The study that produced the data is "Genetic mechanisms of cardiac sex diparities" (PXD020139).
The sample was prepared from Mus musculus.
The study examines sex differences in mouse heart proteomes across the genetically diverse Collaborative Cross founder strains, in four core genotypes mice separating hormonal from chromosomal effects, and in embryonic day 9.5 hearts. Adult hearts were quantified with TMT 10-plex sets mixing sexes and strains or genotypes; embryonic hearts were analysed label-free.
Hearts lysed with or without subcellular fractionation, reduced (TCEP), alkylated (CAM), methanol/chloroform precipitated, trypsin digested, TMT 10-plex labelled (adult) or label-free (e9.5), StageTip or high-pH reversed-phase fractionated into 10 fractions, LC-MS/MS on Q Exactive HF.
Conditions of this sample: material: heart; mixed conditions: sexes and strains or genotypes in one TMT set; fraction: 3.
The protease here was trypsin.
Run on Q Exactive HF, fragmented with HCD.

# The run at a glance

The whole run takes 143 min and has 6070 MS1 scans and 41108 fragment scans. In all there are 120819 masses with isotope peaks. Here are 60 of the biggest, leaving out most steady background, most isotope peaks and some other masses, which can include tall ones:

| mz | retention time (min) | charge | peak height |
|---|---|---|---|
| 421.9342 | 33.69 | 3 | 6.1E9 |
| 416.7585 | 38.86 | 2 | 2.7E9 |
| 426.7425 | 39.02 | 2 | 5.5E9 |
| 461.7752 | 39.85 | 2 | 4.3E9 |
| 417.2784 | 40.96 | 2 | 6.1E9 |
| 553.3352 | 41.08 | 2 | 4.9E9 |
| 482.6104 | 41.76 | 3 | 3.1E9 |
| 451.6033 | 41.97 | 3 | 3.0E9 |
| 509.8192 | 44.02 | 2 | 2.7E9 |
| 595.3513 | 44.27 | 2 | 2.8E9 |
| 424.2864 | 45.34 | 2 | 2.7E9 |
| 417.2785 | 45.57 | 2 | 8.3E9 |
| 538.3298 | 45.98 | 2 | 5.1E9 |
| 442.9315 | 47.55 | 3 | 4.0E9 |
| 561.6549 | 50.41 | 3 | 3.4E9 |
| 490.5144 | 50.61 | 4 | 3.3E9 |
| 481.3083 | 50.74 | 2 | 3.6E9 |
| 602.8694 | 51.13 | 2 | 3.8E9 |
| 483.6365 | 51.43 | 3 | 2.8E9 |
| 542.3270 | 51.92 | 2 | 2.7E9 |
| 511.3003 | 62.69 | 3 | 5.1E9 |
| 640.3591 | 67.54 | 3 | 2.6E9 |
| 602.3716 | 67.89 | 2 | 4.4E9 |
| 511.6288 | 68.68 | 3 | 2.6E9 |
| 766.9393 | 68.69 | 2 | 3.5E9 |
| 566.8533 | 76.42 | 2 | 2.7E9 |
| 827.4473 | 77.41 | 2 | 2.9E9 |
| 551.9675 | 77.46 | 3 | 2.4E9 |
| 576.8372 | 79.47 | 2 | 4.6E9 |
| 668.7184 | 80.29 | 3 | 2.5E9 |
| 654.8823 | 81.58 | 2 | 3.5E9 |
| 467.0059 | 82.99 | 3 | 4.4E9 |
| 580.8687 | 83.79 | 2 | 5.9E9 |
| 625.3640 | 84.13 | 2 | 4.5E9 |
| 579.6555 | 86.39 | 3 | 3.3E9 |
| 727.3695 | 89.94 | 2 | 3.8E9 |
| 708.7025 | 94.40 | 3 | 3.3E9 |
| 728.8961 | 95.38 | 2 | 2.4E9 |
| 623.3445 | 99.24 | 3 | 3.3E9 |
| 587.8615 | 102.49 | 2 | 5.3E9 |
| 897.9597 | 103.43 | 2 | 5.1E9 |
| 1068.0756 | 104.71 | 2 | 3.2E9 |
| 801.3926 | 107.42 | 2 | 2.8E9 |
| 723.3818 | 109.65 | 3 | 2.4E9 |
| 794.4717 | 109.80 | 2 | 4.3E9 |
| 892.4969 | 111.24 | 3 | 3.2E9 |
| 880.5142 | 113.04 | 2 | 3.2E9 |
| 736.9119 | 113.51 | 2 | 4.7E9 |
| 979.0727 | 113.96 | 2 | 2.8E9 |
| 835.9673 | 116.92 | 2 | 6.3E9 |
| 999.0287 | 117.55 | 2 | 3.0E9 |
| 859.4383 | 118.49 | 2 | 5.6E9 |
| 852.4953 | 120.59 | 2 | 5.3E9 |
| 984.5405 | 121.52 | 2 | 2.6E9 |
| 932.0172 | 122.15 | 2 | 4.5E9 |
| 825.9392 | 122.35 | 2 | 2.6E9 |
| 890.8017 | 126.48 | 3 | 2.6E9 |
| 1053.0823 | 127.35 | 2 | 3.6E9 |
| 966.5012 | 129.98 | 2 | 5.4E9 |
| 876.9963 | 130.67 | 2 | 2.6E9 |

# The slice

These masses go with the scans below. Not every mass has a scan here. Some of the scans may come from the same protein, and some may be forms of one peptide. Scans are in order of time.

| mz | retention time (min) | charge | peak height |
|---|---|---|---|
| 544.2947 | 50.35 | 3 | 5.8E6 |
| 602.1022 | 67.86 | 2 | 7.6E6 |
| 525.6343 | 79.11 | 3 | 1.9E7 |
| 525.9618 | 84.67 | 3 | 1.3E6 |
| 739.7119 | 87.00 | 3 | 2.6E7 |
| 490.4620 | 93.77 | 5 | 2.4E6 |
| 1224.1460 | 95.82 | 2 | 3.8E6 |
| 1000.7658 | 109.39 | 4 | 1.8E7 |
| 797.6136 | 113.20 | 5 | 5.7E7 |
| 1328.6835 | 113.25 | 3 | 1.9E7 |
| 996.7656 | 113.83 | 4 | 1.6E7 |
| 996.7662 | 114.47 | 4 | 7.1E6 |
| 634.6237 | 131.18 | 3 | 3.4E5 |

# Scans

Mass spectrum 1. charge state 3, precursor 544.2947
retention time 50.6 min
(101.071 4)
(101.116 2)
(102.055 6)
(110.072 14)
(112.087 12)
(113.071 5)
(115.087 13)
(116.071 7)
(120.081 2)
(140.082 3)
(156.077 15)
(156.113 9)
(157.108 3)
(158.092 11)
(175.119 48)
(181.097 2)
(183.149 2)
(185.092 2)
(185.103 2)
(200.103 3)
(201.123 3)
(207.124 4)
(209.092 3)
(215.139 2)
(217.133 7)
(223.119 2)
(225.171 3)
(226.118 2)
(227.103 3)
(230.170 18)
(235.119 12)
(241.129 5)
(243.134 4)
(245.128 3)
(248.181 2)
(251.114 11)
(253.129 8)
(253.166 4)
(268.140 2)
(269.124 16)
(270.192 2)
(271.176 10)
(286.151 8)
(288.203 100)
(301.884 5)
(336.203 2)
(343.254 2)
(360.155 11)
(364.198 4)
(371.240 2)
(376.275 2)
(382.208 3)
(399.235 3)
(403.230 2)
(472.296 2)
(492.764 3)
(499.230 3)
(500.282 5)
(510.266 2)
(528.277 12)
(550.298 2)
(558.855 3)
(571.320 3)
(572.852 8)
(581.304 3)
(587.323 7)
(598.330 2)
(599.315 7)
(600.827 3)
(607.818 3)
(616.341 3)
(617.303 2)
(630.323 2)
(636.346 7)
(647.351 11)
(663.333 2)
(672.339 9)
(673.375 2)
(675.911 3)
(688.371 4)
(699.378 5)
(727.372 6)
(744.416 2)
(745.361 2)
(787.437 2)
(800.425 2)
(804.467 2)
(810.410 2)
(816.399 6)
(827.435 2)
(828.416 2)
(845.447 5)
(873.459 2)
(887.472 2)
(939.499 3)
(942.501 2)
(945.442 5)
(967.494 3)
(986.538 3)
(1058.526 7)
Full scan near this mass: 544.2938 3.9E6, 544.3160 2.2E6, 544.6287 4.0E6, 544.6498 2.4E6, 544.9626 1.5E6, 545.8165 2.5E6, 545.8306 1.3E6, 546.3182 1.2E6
Fragment ions: y1 +R (175.119) | y2 +I (288.203) | y3 +D (403.230) | y4 +F (550.298) | y5 +P (647.351) | b2 +ER (286.151) | b3 +L (399.235) | b4 +E (528.277) | b5 +A (599.315) | b6 +Q (727.372) | b7 +T (828.416) | b8²⁺ +R (492.764) | b11²⁺ +PFD (672.339) | y1-H2O (157.108) | y1-NH3 (158.092) | y2-H2O (270.192) | y2-NH3 (271.176) | y5-NH3 (630.323) | y7-NH3 (887.472) | y10-H2O²⁺ (607.818) | b2-H2O (268.140) | b2-NH3 (269.124) | b3-NH3 (382.208) | b4-H2O (510.266) | b5-H2O (581.304) | b7-H2O (810.410) | b8-NH3 (967.494) | b11-H2O²⁺ (663.333) | a1 (102.055) | a3 (371.240) | a4 (500.282) | a5 (571.320) | a6 (699.378) | a7 (800.425) | AQ internal (200.103) | LE-CO internal (215.139) | PF-CO internal (217.133) | LE internal (243.134) | PF internal (245.128) | PFD internal (360.155) | immonium Q (101.071) | immonium R-NH3 (112.087) | immonium F (120.081)
Possible identities:
1. ERLEAQTRPFDIR (confidence 0.99)

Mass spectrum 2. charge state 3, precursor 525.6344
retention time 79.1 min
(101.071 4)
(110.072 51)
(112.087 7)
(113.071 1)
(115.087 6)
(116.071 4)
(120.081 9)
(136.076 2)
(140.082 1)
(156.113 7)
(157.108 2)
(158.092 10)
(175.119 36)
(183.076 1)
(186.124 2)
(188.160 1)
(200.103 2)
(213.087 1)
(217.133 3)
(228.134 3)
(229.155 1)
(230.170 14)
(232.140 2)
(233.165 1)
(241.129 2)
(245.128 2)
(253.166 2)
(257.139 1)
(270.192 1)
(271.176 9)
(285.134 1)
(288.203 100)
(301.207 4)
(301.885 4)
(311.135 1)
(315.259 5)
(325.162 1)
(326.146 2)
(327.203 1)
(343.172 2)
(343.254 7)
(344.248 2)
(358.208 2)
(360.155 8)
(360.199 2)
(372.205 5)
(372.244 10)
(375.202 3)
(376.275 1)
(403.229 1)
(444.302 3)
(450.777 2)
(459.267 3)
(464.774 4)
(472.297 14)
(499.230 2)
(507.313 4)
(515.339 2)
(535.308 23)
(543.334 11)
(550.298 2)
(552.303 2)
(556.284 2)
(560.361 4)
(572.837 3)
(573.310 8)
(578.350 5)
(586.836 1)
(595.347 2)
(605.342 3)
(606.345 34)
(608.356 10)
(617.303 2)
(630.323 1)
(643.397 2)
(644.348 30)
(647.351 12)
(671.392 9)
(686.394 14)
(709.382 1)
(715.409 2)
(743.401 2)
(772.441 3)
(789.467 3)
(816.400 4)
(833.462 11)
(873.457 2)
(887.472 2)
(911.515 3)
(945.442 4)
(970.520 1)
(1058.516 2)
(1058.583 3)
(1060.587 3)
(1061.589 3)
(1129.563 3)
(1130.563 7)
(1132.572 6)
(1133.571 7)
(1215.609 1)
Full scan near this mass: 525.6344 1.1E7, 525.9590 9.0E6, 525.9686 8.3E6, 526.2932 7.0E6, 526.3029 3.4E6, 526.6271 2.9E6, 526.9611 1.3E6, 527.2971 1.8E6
Against scan 1, this peptide measures about 55.98 Da lighter. Shared peaks include scan 1's y1, y2, y3, y4 and y5. Moved by the same mass: that scan's b3 to 343.254 (b1 here), b4 to 472.297 (b2 here), b5 to 543.334 (b3 here), b6 to 671.392 (b4 here), b7 to 772.441 (b5 here).
Fragment ions: y1 +R (175.119) | y2 +I (288.203) | y3 +D (403.229) | y4 +F (550.298) | y5 +P (647.351) | y9²⁺ (552.303) | b1 +[TMT6plex]-L (343.254) | b2 +E (472.297) | b3 +A (543.334) | b4 +Q (671.392) | b5 +T (772.441) | b6²⁺ +R (464.774) | b8²⁺ +PF (586.836) | b9²⁺ +D (644.348) | y1-H2O (157.108) | y1-NH3 (158.092) | y2-H2O (270.192) | y2-NH3 (271.176) | y5-NH3 (630.323) | y7-NH3 (887.472) | y10-NH3 (1215.609) | b6-NH3 (911.515) | a1 (315.259) | a2 (444.302) | a3 (515.339) | a4 (643.397) | AQ internal (200.103) | PF-CO internal (217.133) | PF internal (245.128) | PFD internal (360.155) | immonium Q (101.071) | immonium R-NH3 (112.087) | immonium F (120.081) | intact tag (230.170)
Possible identities:
1. [TMT6plex]-LEAQTRPFDIR (confidence 0.99)
Looks chimeric with: [TMT6plex]-AAYAHFLNVQGR (3+, m/z 525.96): y2 (232.140) | y3 (360.199) | b2 (372.244) | y4 (459.267) | b3 (535.308) | y5 (573.310) | b4 (606.345) | y6 (686.394) | b5 (743.401) | y7 (833.462) | y8 (970.520)

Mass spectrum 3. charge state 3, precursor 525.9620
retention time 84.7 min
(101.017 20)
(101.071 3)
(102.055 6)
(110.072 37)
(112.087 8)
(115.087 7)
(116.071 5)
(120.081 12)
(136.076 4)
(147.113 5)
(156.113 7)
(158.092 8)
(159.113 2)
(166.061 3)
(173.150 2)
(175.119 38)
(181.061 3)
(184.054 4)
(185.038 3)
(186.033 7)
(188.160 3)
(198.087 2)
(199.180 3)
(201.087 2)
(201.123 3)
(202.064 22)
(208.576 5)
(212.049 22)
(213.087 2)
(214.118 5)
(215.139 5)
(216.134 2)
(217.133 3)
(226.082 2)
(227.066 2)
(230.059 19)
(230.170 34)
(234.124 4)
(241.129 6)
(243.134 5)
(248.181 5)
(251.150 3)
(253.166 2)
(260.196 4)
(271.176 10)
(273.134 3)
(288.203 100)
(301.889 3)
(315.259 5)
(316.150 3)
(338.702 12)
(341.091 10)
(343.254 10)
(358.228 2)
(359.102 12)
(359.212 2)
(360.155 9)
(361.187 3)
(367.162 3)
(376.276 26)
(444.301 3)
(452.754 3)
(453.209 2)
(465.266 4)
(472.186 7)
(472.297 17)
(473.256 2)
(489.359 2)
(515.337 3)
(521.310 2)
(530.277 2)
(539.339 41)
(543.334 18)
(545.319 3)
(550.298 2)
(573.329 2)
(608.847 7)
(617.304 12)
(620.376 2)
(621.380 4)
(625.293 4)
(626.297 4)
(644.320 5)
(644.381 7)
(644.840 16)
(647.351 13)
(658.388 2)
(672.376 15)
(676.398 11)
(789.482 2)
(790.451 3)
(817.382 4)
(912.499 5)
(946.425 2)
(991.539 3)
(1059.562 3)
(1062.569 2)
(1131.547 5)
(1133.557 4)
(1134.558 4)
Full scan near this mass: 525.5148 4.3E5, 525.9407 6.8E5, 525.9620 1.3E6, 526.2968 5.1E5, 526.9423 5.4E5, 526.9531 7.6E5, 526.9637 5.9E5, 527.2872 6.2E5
Compared with scan 2, the neutral mass is about 0.98 Da heavier. Recurring here: that scan's b1, b2, b3, y1, y2, y4 and y5. Moved by the same mass, divided by the ion's charge: that scan's b4 to 672.376, b6²⁺ to 465.266, b9²⁺ to 644.840.
Fragment ions: y1 +R (175.119) | y2 +I (288.203) | y4 +FD (550.298) | y5 +P (647.351) | y7²⁺ +TR (452.754) | b1 +[TMT6plex]-L (343.254) | b2 +E (472.297) | b3 +A (543.334) | b4 +Q[Deamidated] (672.376) | b6²⁺ +TR (465.266) | b9²⁺ +PFD (644.840) | y1-NH3 (158.092) | y2-NH3 (271.176) | b6-NH3 (912.499) | a1 (315.259) | a2 (444.301) | a3 (515.337) | a4 (644.381) | PFD internal (360.155) | immonium E (102.055) | immonium R-NH3 (112.087) | immonium F (120.081) | intact tag (230.170)
Possible identities:
1. [TMT6plex]-LEAQ[Deamidated]TRPFDIR (confidence 0.99)

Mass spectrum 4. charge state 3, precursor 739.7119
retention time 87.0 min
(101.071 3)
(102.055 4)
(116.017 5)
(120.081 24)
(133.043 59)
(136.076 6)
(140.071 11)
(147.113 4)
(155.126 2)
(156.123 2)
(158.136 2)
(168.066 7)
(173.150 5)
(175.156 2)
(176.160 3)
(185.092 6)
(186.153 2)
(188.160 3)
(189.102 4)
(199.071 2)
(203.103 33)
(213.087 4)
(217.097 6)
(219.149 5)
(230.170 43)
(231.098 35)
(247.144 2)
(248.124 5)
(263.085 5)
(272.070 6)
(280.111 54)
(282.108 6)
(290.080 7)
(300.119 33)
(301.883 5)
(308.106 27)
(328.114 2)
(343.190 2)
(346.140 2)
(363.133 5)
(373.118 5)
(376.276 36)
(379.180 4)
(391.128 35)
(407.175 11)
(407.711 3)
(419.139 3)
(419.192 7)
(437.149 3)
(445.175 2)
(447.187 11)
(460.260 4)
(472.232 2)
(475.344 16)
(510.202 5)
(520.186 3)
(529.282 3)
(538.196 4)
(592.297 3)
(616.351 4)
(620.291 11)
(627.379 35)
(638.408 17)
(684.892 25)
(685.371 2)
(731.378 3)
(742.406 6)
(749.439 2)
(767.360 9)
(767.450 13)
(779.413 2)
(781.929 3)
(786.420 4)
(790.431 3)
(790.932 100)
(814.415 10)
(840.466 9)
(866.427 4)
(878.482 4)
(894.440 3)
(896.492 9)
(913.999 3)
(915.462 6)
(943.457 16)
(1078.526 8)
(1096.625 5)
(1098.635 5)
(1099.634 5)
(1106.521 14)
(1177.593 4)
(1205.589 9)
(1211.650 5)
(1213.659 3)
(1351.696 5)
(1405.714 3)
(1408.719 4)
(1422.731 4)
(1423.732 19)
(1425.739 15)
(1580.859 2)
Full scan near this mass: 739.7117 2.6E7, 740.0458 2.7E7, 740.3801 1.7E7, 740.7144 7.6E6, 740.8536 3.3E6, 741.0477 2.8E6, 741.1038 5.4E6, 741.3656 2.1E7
Fragment ions: y1 +K[TMT6plex] (376.276) | y2 +V (475.344) | y3 +Y (638.408) | y4 +E (767.450) | y5 +E (896.492) | y6²⁺ +K[TMT6plex] (627.379) | y7²⁺ +D (684.892) | y8²⁺ +D (742.406) | y9 +P (1580.859) | y9²⁺ (790.932) | y10²⁺ +V (840.466) | y11²⁺ +F (913.999) | b2 +TE (231.098) | b3 +C[Carbamidomethyl] (391.128) | b4 +F (538.196) | y4-H2O (749.439) | y5-H2O (878.482) | y9-H2O²⁺ (781.929) | b2-H2O (213.087) | b3-H2O (373.118) | b4-H2O (520.186) | a2 (203.103) | a3 (363.133) | a4 (510.202) | FV-CO internal (219.149) | FV internal (247.144) | EC[Carbamidomethyl]-H2O internal (272.070) | C[Carbamidomethyl]F-CO internal (280.111) | EC[Carbamidomethyl] internal (290.080) | C[Carbamidomethyl]F internal (308.106) | PDD internal (328.114) | C[Carbamidomethyl]FV internal (407.175) | EC[Carbamidomethyl]F-H2O internal (419.139) | EC[Carbamidomethyl]F internal (437.149) | K[TMT6plex]EE internal (616.351) | PDDK[TMT6plex] internal (685.371) | DK[TMT6plex]EE internal (731.378) | K[TMT6plex]EEY internal (779.413) | PDDK[TMT6plex]E internal (814.415) | PDDK[TMT6plex]EE internal (943.457) | immonium E (102.055) | immonium F (120.081) | immonium C(cam) (133.043) | immonium Y (136.076) | intact tag (230.170)
Possible identities:
1. TEC[Carbamidomethyl]FVPDDK[TMT6plex]EEYVK[TMT6plex] (confidence 0.99)

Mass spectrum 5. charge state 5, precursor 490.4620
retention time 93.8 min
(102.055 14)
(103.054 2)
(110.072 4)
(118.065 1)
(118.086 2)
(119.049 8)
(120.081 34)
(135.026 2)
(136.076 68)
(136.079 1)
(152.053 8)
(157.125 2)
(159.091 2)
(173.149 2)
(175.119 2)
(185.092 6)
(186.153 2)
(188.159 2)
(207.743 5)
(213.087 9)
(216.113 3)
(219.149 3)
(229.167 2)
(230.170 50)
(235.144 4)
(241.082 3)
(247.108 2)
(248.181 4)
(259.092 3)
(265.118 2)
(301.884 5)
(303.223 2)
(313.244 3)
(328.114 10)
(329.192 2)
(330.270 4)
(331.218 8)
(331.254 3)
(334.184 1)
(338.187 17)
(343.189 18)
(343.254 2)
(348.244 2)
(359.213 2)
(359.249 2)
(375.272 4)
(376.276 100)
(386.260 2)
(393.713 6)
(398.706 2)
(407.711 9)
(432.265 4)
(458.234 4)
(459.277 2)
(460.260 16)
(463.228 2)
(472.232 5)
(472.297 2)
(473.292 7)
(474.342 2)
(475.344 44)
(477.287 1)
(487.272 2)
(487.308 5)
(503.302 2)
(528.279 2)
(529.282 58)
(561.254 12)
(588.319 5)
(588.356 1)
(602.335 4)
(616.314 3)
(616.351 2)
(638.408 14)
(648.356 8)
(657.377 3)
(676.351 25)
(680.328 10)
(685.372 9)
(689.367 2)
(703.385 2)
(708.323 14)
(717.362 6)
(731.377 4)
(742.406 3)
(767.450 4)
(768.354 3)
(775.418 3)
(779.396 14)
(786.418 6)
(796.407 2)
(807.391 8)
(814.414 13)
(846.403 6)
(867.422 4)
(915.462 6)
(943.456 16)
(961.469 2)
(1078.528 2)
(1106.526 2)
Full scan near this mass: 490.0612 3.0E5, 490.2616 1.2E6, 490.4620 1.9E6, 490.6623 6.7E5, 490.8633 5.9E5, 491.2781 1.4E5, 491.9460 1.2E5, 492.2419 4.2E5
Fragment ions: y1 +K[TMT6plex] (376.276) | y2 +V (475.344) | y3 +Y (638.408) | y4 +E (767.450) | y8²⁺ (742.406) | b1 +[TMT6plex]-T (331.218) | b2 +E (460.260) | y1-NH3 (359.249) | a1 (303.223) | a2 (432.265) | PDD internal (328.114) | DDK[TMT6plex] internal (588.319) | DK[TMT6plex]E internal (602.335) | K[TMT6plex]EE internal (616.351) | PDDK[TMT6plex] internal (685.372) | DDK[TMT6plex]E internal (717.362) | DK[TMT6plex]EE internal (731.377) | PDDK[TMT6plex]E internal (814.414) | PDDK[TMT6plex]EE internal (943.456) | immonium E (102.055) | immonium F (120.081) | immonium Y (136.076) | intact tag (230.170)
Possible identities:
1. [TMT6plex]-TEC[Carbamidomethyl]FVPDDK[TMT6plex]EEYVK[TMT6plex] isolated at M+2 (confidence 0.99)

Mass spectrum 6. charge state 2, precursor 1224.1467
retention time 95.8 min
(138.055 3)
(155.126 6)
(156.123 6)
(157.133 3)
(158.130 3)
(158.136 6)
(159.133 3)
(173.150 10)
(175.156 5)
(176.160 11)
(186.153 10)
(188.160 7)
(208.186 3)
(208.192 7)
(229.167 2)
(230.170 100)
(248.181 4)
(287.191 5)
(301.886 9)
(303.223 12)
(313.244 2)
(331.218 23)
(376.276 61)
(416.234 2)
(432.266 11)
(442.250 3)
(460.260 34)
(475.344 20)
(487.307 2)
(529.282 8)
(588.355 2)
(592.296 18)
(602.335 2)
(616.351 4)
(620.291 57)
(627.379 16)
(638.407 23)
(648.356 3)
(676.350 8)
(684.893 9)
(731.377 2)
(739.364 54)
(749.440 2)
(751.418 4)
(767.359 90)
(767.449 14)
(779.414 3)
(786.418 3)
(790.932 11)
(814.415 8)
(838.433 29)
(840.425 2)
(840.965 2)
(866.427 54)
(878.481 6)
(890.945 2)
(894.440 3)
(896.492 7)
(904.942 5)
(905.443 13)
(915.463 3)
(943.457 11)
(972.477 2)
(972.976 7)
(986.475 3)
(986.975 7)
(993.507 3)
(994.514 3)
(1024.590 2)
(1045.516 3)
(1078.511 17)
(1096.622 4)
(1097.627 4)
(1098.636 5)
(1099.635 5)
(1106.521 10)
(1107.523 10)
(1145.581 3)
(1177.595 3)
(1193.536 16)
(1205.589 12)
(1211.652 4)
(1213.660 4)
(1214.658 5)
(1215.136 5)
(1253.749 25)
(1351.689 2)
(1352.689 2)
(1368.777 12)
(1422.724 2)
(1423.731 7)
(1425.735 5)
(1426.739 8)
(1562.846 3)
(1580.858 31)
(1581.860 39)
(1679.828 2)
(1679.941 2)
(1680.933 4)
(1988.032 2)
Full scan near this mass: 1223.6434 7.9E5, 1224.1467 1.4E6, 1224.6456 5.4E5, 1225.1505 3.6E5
Fragment ions: y1 +K[TMT6plex] (376.276) | y2 +V (475.344) | y3 +Y (638.407) | y4 +E (767.449) | y5 +E (896.492) | y6 +K[TMT6plex] (1253.749) | y7 +D (1368.777) | y7²⁺ (684.893) | y9 +PD (1580.858) | y9²⁺ (790.932) | b1 +[TMT6plex]-T (331.218) | b2 +E (460.260) | b3 +C[Carbamidomethyl] (620.291) | b4 +F (767.359) | b5 +V (866.427) | b7 +PD (1078.511) | b8 +D (1193.536) | b10 +K[TMT6plex]E (1679.828) | b10²⁺ (840.425) | b11²⁺ +E (904.942) | b12²⁺ +Y (986.475) | y4-H2O (749.440) | y5-H2O (878.481) | y9-H2O (1562.846) | b2-H2O (442.250) | a1 (303.223) | a2 (432.266) | a3 (592.296) | a4 (739.364) | a5 (838.433) | parent-NH3²⁺ (1215.136) | K[TMT6plex]E internal (487.307) | DK[TMT6plex]E internal (602.335) | K[TMT6plex]EE internal (616.351) | DK[TMT6plex]EE internal (731.377) | K[TMT6plex]EEY internal (779.414) | PDDK[TMT6plex]E internal (814.415) | PDDK[TMT6plex]EE internal (943.457) | intact tag (230.170) | b11²⁺ isotope (905.443) | b12²⁺ isotope (986.975) | y9 isotope (1581.860)
Possible identities:
1. [TMT6plex]-TEC[Carbamidomethyl]FVPDDK[TMT6plex]EEYVK[TMT6plex] isolated at M+1 (confidence 0.99)

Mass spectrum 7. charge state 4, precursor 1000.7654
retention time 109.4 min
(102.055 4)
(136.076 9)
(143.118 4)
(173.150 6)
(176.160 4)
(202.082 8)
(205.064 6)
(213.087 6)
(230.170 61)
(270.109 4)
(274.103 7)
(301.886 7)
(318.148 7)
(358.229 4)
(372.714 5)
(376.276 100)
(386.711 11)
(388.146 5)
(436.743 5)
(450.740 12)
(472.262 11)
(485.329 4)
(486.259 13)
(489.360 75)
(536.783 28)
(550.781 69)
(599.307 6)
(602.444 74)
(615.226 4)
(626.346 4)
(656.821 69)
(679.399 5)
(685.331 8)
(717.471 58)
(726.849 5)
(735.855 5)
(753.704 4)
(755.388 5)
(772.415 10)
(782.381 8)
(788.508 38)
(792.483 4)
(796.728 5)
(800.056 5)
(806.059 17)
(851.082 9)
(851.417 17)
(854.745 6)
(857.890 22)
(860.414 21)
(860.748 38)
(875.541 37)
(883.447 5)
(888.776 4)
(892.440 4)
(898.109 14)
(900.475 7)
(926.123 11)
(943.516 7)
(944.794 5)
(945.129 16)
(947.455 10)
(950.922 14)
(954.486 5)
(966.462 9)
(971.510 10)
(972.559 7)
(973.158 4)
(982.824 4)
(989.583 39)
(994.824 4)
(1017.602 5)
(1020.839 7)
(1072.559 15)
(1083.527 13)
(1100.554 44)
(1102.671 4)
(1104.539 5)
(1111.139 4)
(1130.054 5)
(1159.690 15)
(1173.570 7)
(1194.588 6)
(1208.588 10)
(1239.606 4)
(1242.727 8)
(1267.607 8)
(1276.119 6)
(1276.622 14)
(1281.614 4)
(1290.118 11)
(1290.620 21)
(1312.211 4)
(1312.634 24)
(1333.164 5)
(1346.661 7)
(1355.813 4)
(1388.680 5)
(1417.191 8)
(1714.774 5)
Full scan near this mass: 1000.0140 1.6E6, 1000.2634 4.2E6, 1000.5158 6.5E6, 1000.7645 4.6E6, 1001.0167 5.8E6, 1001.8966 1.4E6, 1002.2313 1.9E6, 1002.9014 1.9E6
Fragment ions: y1 +K[TMT6plex] (376.276) | y2 +L (489.360) | b1 +[TMT6plex]-Q (358.229) | b4 +REE (772.415) | b4²⁺ (386.711) | b5 +Q (900.475) | b5²⁺ (450.740) | b6 +A (971.510) | b6²⁺ (486.259) | b7 +E (1100.554) | b7²⁺ (550.781) | b8²⁺ +P (599.307) | b9 +D (1312.634) | b9²⁺ (656.821) | b10²⁺ +G (685.331) | b11²⁺ +T (735.855) | b3-NH3 (626.346) | b4-NH3 (755.388) | b5-NH3 (883.447) | b6-NH3 (954.486) | b7-NH3 (1083.527) | b11-H2O²⁺ (726.849) | b21-NH3²⁺ (1388.680) | b22-NH3²⁺ (1417.191) | a6 (943.516) | a7 (1072.559) | PDG internal (270.109) | DGT internal (274.103) | LM[Oxidation]G internal (318.148) | immonium E (102.055) | immonium Y (136.076) | intact tag (230.170)
Possible identities:
1. [TMT6plex]-QREEQAEPDGTEVADK[TMT6plex]AGYLM[Oxidation]GLNSAEM[Oxidation]LK[TMT6plex] (confidence 0.90)

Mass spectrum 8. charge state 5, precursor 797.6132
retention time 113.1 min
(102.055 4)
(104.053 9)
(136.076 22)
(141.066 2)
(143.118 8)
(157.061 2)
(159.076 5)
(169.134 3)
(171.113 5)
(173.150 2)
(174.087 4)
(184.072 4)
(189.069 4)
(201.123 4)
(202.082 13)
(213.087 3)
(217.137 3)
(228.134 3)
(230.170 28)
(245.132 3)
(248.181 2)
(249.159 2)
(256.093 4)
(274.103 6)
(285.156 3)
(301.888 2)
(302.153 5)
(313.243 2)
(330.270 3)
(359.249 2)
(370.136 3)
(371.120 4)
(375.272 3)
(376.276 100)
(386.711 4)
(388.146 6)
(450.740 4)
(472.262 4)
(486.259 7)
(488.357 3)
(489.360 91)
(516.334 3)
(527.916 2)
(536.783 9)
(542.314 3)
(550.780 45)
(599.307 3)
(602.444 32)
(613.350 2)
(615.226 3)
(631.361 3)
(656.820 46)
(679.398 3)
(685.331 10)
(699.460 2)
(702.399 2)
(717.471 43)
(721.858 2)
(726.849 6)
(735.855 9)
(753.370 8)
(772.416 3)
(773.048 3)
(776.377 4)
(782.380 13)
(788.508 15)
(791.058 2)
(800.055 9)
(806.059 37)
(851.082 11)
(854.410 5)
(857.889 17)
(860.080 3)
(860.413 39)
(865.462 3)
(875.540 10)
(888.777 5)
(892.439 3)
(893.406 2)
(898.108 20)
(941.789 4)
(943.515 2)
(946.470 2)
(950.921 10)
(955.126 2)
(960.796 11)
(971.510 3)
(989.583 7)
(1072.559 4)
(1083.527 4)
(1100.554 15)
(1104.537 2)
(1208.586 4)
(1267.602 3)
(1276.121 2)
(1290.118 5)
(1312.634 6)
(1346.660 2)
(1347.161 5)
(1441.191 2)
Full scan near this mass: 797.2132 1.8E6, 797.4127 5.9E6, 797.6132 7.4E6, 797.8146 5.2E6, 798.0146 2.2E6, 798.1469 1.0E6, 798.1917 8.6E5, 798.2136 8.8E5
Relative to scan 7, the neutral mass is about 16.00 Da lighter. Recurring here: scan 7's b7²⁺, b8²⁺, b9, b9²⁺, b10²⁺, b11²⁺, y1 and y2.
Fragment ions: y1 +K[TMT6plex] (376.276) | y2 +L (489.360) | b4 (772.416) | b4²⁺ (386.711) | b5²⁺ +Q (450.740) | b6 +A (971.510) | b6²⁺ (486.259) | b7 +E (1100.554) | b7²⁺ (550.780) | b8²⁺ +P (599.307) | b9 +D (1312.634) | b9²⁺ (656.820) | b10²⁺ +G (685.331) | b11²⁺ +T (735.855) | y1-NH3 (359.249) | b7-NH3 (1083.527) | b11-H2O²⁺ (726.849) | a6 (943.515) | a7 (1072.559) | GT-H2O internal (141.066) | VA-CO internal (143.118) | GT internal (159.076) | VA internal (171.113) | NS-CO internal (174.087) | NS-H2O internal (184.072) | NS internal (202.082) | PD internal (213.087) | ML-CO internal (217.137) | LN internal (228.134) | ML internal (245.132) | DGT-H2O internal (256.093) | DGT internal (274.103) | GLN internal (285.156) | immonium E (102.055) | immonium M (104.053) | immonium Y (136.076) | intact tag (230.170)
Possible identities:
1. [TMT6plex]-QREEQAEPDGTEVADK[TMT6plex]AGYLM[Oxidation]GLNSAEMLK[TMT6plex] (confidence 0.60)
2. [TMT6plex]-QREEQAEPDGTEVADK[TMT6plex]AGYLMGLNSAEM[Oxidation]LK[TMT6plex] (confidence 0.30)

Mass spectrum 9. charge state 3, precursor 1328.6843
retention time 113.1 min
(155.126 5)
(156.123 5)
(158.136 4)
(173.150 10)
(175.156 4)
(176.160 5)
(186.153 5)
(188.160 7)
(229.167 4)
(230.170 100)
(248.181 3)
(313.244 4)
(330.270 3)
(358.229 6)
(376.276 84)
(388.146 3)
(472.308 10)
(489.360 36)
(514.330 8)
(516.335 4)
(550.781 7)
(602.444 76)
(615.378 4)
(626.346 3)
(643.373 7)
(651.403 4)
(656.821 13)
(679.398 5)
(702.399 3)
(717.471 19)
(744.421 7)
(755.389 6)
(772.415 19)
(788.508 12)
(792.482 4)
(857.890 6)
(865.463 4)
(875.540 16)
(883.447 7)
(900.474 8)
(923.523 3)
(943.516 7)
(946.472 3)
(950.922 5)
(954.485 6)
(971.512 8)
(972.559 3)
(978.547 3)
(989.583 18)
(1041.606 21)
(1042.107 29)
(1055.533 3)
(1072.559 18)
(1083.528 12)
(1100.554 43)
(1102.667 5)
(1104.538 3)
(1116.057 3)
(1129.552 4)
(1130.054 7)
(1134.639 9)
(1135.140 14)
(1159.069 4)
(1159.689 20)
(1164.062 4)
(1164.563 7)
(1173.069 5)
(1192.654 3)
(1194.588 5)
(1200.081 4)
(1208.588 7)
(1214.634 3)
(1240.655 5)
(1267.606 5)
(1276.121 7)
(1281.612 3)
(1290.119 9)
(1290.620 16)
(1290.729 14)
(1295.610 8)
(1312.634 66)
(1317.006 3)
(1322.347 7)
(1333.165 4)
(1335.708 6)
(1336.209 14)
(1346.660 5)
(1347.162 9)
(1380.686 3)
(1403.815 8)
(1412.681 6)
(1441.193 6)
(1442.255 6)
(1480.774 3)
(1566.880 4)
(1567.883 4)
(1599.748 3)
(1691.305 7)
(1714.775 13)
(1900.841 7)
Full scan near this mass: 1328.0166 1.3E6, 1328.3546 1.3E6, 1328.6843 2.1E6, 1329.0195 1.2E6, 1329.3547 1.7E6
Against scan 7, the neutral mass is about 16.00 Da lighter. The peaks in common include that scan's b5, b6, b7, b7²⁺, b9, b9²⁺, y1 and y2.
Fragment ions: y1 +K[TMT6plex] (376.276) | y2 +L (489.360) | y8 (1134.639) | b1 +[TMT6plex]-Q (358.229) | b2 +R (514.330) | b3 +E (643.373) | b4 +E (772.415) | b5 +Q (900.474) | b6 +A (971.512) | b7 +E (1100.554) | b7²⁺ (550.781) | b9 +PD (1312.634) | b9²⁺ (656.821) | b12 +GTE (1599.748) | b3-NH3 (626.346) | b4-NH3 (755.389) | b5-NH3 (883.447) | b6-NH3 (954.485) | b7-NH3 (1083.528) | b9-NH3 (1295.610) | a3 (615.378) | a4 (744.421) | a6 (943.516) | a7 (1072.559) | intact tag (230.170)
Possible identities:
1. [TMT6plex]-QREEQAEPDGTEVADK[TMT6plex]AGYLM[Oxidation]GLNSAEMLK[TMT6plex] (confidence 0.60)
2. [TMT6plex]-QREEQAEPDGTEVADK[TMT6plex]AGYLMGLNSAEM[Oxidation]LK[TMT6plex] (confidence 0.25)

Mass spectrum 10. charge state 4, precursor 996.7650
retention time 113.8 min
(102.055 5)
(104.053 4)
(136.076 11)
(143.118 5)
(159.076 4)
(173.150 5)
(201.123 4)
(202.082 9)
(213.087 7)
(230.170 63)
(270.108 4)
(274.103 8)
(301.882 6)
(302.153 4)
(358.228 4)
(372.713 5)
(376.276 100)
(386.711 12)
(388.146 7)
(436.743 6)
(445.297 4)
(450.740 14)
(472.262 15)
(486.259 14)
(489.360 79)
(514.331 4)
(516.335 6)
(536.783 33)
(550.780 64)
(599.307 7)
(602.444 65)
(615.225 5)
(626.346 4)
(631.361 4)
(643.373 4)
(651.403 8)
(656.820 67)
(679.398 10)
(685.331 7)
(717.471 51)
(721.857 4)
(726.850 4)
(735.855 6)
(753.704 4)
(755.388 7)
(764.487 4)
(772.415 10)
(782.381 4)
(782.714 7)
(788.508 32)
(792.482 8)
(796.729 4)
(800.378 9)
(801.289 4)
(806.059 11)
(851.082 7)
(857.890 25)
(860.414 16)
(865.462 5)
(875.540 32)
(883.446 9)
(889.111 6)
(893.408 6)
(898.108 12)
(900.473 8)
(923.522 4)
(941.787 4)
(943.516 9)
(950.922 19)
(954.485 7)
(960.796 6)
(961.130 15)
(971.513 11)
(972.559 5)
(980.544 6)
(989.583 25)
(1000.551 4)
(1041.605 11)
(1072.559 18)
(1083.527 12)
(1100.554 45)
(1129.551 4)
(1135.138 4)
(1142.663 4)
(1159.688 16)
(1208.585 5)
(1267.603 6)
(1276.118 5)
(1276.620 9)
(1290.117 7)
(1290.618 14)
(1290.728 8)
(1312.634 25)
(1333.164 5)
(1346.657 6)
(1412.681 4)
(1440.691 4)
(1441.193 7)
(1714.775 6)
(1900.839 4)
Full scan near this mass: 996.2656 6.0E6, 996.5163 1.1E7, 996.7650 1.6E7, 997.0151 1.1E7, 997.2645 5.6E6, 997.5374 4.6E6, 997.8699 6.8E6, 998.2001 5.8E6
Against scan 7, the neutral mass is about 16.00 Da lighter. Recurring here: scan 7's b7²⁺, b8²⁺, b9, b9²⁺, b10²⁺, b11²⁺, y1 and y2.
Fragment ions: y1 +K[TMT6plex] (376.276) | y2 +L (489.360) | b1 +[TMT6plex]-Q (358.228) | b2 +R (514.331) | b3 +E (643.373) | b4 +E (772.415) | b4²⁺ (386.711) | b5 +Q (900.473) | b5²⁺ (450.740) | b6 +A (971.513) | b6²⁺ (486.259) | b7 +E (1100.554) | b7²⁺ (550.780) | b8²⁺ +P (599.307) | b9 +D (1312.634) | b9²⁺ (656.820) | b10²⁺ +G (685.331) | b11²⁺ +T (735.855) | b12²⁺ +E (800.378) | b3-NH3 (626.346) | b4-NH3 (755.388) | b5-NH3 (883.446) | b6-NH3 (954.485) | b7-NH3 (1083.527) | b11-H2O²⁺ (726.850) | a6 (943.516) | a7 (1072.559) | GT internal (159.076) | NS internal (202.082) | PD internal (213.087) | PDG internal (270.108) | DGT internal (274.103) | LMG internal (302.153) | immonium E (102.055) | immonium M (104.053) | immonium Y (136.076) | intact tag (230.170)
Possible identities:
1. [TMT6plex]-QREEQAEPDGTEVADK[TMT6plex]AGYLMGLNSAEM[Oxidation]LK[TMT6plex] (confidence 0.75)
2. [TMT6plex]-QREEQAEPDGTEVADK[TMT6plex]AGYLM[Oxidation]GLNSAEMLK[TMT6plex] (confidence 0.20)

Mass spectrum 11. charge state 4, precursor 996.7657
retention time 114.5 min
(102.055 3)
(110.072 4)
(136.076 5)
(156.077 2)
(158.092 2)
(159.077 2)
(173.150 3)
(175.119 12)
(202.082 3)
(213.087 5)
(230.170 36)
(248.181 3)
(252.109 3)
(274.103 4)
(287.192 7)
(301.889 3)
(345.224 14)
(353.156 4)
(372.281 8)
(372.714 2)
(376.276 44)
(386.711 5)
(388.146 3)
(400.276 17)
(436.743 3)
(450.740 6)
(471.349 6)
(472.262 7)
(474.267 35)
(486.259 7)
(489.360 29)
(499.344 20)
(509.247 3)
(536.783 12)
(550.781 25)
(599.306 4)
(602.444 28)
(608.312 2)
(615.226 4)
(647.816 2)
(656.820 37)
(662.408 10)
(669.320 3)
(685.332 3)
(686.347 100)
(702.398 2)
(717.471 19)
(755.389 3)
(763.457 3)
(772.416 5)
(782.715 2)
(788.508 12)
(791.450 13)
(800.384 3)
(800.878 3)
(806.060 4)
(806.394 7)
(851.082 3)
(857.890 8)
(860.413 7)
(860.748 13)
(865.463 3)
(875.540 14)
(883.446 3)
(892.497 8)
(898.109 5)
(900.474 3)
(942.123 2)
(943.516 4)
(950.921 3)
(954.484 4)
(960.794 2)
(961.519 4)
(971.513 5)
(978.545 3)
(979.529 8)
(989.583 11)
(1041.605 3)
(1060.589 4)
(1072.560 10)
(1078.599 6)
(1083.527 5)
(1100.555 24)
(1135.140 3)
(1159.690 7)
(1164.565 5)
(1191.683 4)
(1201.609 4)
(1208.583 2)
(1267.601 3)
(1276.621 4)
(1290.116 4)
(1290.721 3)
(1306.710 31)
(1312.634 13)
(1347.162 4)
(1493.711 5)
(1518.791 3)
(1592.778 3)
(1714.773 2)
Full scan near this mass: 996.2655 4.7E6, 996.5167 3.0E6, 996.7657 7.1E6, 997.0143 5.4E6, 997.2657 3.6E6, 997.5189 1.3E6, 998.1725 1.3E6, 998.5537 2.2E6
Relative to scan 7, this peptide measures about 16.00 Da lighter. The peaks in common include that scan's b7, b7²⁺, b8²⁺, b9, b9²⁺, b10²⁺, y1 and y2.
Fragment ions: y1 +K[TMT6plex] (376.276) | y2 +L (489.360) | b4 (772.416) | b4²⁺ (386.711) | b5 +Q (900.474) | b5²⁺ (450.740) | b6 +A (971.513) | b6²⁺ (486.259) | b7 +E (1100.555) | b7²⁺ (550.781) | b8²⁺ +P (599.306) | b9 +D (1312.634) | b9²⁺ (656.820) | b10²⁺ +G (685.332) | b12²⁺ +TE (800.384) | y2-H2O (471.349) | b4-NH3 (755.389) | b5-NH3 (883.446) | b6-NH3 (954.484) | b7-NH3 (1083.527) | b9-H2O²⁺ (647.816) | a6 (943.516) | a7 (1072.560) | DGT internal (274.103) | immonium E (102.055) | immonium Y (136.076) | intact tag (230.170)
Possible identities:
1. [TMT6plex]-QREEQAEPDGTEVADK[TMT6plex]AGYLM[Oxidation]GLNSAEMLK[TMT6plex] (confidence 0.50)
2. [TMT6plex]-QREEQAEPDGTEVADK[TMT6plex]AGYLMGLNSAEM[Oxidation]LK[TMT6plex] (confidence 0.35)

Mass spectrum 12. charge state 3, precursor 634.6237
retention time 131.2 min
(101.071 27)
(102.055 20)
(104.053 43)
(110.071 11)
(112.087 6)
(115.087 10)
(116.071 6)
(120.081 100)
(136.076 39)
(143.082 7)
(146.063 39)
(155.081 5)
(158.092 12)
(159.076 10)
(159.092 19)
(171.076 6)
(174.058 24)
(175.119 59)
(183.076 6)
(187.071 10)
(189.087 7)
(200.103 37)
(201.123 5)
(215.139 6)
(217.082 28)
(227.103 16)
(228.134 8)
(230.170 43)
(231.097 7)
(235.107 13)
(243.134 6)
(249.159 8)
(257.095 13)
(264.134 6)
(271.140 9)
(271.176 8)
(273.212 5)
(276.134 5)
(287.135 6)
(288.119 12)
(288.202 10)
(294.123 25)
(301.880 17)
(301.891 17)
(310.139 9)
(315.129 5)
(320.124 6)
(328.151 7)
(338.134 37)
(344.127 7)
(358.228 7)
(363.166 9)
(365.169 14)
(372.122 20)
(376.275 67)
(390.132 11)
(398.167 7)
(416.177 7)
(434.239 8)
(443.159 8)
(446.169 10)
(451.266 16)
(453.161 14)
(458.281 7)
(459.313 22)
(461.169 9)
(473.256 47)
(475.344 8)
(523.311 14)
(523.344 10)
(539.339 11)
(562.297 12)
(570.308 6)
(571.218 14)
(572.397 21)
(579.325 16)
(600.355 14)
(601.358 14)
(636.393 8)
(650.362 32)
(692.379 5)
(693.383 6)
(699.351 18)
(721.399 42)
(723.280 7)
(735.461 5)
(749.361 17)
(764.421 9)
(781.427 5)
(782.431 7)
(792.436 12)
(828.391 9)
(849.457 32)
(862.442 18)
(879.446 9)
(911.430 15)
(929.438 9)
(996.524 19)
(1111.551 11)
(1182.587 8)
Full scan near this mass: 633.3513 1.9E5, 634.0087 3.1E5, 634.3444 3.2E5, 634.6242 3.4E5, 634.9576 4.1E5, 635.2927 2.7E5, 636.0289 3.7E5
Fragment ions: y1 +R (175.119) | y2 +L (288.202) | y3 +Y (451.266) | y4 +Q (579.325) | y5 +A (650.362) | y6 +A (721.399) | y7 +A (792.436) | y8 +G (849.457) | y9 +F (996.524) | y10 +D (1111.551) | y11 +A (1182.587) | b1 +[Acetyl]-M (174.058) | b3 +TD (390.132) | b4 +A (461.169) | y1-NH3 (158.092) | y2-NH3 (271.176) | y3-NH3 (434.239) | y4-NH3 (562.297) | b2-H2O (257.095) | b3-H2O (372.122) | b4-H2O (443.159) | b5-H2O (571.218) | a1 (146.063) | GAA internal (200.103) | AAQ internal (271.140) | FGA internal (276.134) | TDA internal (288.119) | DAQ internal (315.129) | DFG internal (320.124) | AQY internal (363.166) | TDAQ internal (416.177) | DAQM internal (446.169) | immonium Q (101.071) | immonium M (104.053) | immonium R-NH3 (112.087) | immonium F (120.081) | immonium Y (136.076)
Possible identities:
1. [Acetyl]-MTDAQMADFGAAAQYLR (confidence 0.99)

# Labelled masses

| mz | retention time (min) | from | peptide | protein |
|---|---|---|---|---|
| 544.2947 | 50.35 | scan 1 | ERLEAQTRPFDIR | Myh6 |
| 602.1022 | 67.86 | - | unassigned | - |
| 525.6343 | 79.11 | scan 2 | [TMT6plex]-LEAQTRPFDIR | Myh6 |
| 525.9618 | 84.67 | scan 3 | [TMT6plex]-LEAQ[Deamidated]TRPFDIR | Myh6 |
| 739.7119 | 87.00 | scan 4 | TEC[Carbamidomethyl]FVPDDK[TMT6plex]EEYVK[TMT6plex] | Myh6 |
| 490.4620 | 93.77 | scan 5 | [TMT6plex]-TEC[Carbamidomethyl]FVPDDK[TMT6plex]EEYVK[TMT6plex] isolated at M+2 | Myh6 |
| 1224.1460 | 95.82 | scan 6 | [TMT6plex]-TEC[Carbamidomethyl]FVPDDK[TMT6plex]EEYVK[TMT6plex] isolated at M+1 | Myh6 |
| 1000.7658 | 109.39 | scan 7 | [TMT6plex]-QREEQAEPDGTEVADK[TMT6plex]AGYLM[Oxidation]GLNSAEM[Oxidation]LK[TMT6plex] | a variant or close relative of Myh6 |
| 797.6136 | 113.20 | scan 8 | [TMT6plex]-QREEQAEPDGTEVADK[TMT6plex]AGYLM[Oxidation]GLNSAEMLK[TMT6plex] (site uncertain) | a variant or close relative of Myh6 |
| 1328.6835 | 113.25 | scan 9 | [TMT6plex]-QREEQAEPDGTEVADK[TMT6plex]AGYLM[Oxidation]GLNSAEMLK[TMT6plex] (site uncertain) | a variant or close relative of Myh6 |
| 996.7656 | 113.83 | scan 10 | [TMT6plex]-QREEQAEPDGTEVADK[TMT6plex]AGYLMGLNSAEM[Oxidation]LK[TMT6plex] (site uncertain) | a variant or close relative of Myh6 |
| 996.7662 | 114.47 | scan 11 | [TMT6plex]-QREEQAEPDGTEVADK[TMT6plex]AGYLM[Oxidation]GLNSAEMLK[TMT6plex] (site uncertain) | a variant or close relative of Myh6 |
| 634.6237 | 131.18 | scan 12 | [Acetyl]-MTDAQMADFGAAAQYLR | Myh6 |

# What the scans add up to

- Scans 1, 2, 3, 4, 5, 6, 7, 8, 9, 10, 11 and 12: 5 peptides of Myosin-6 (Myh6, Q02566) or of its close relatives.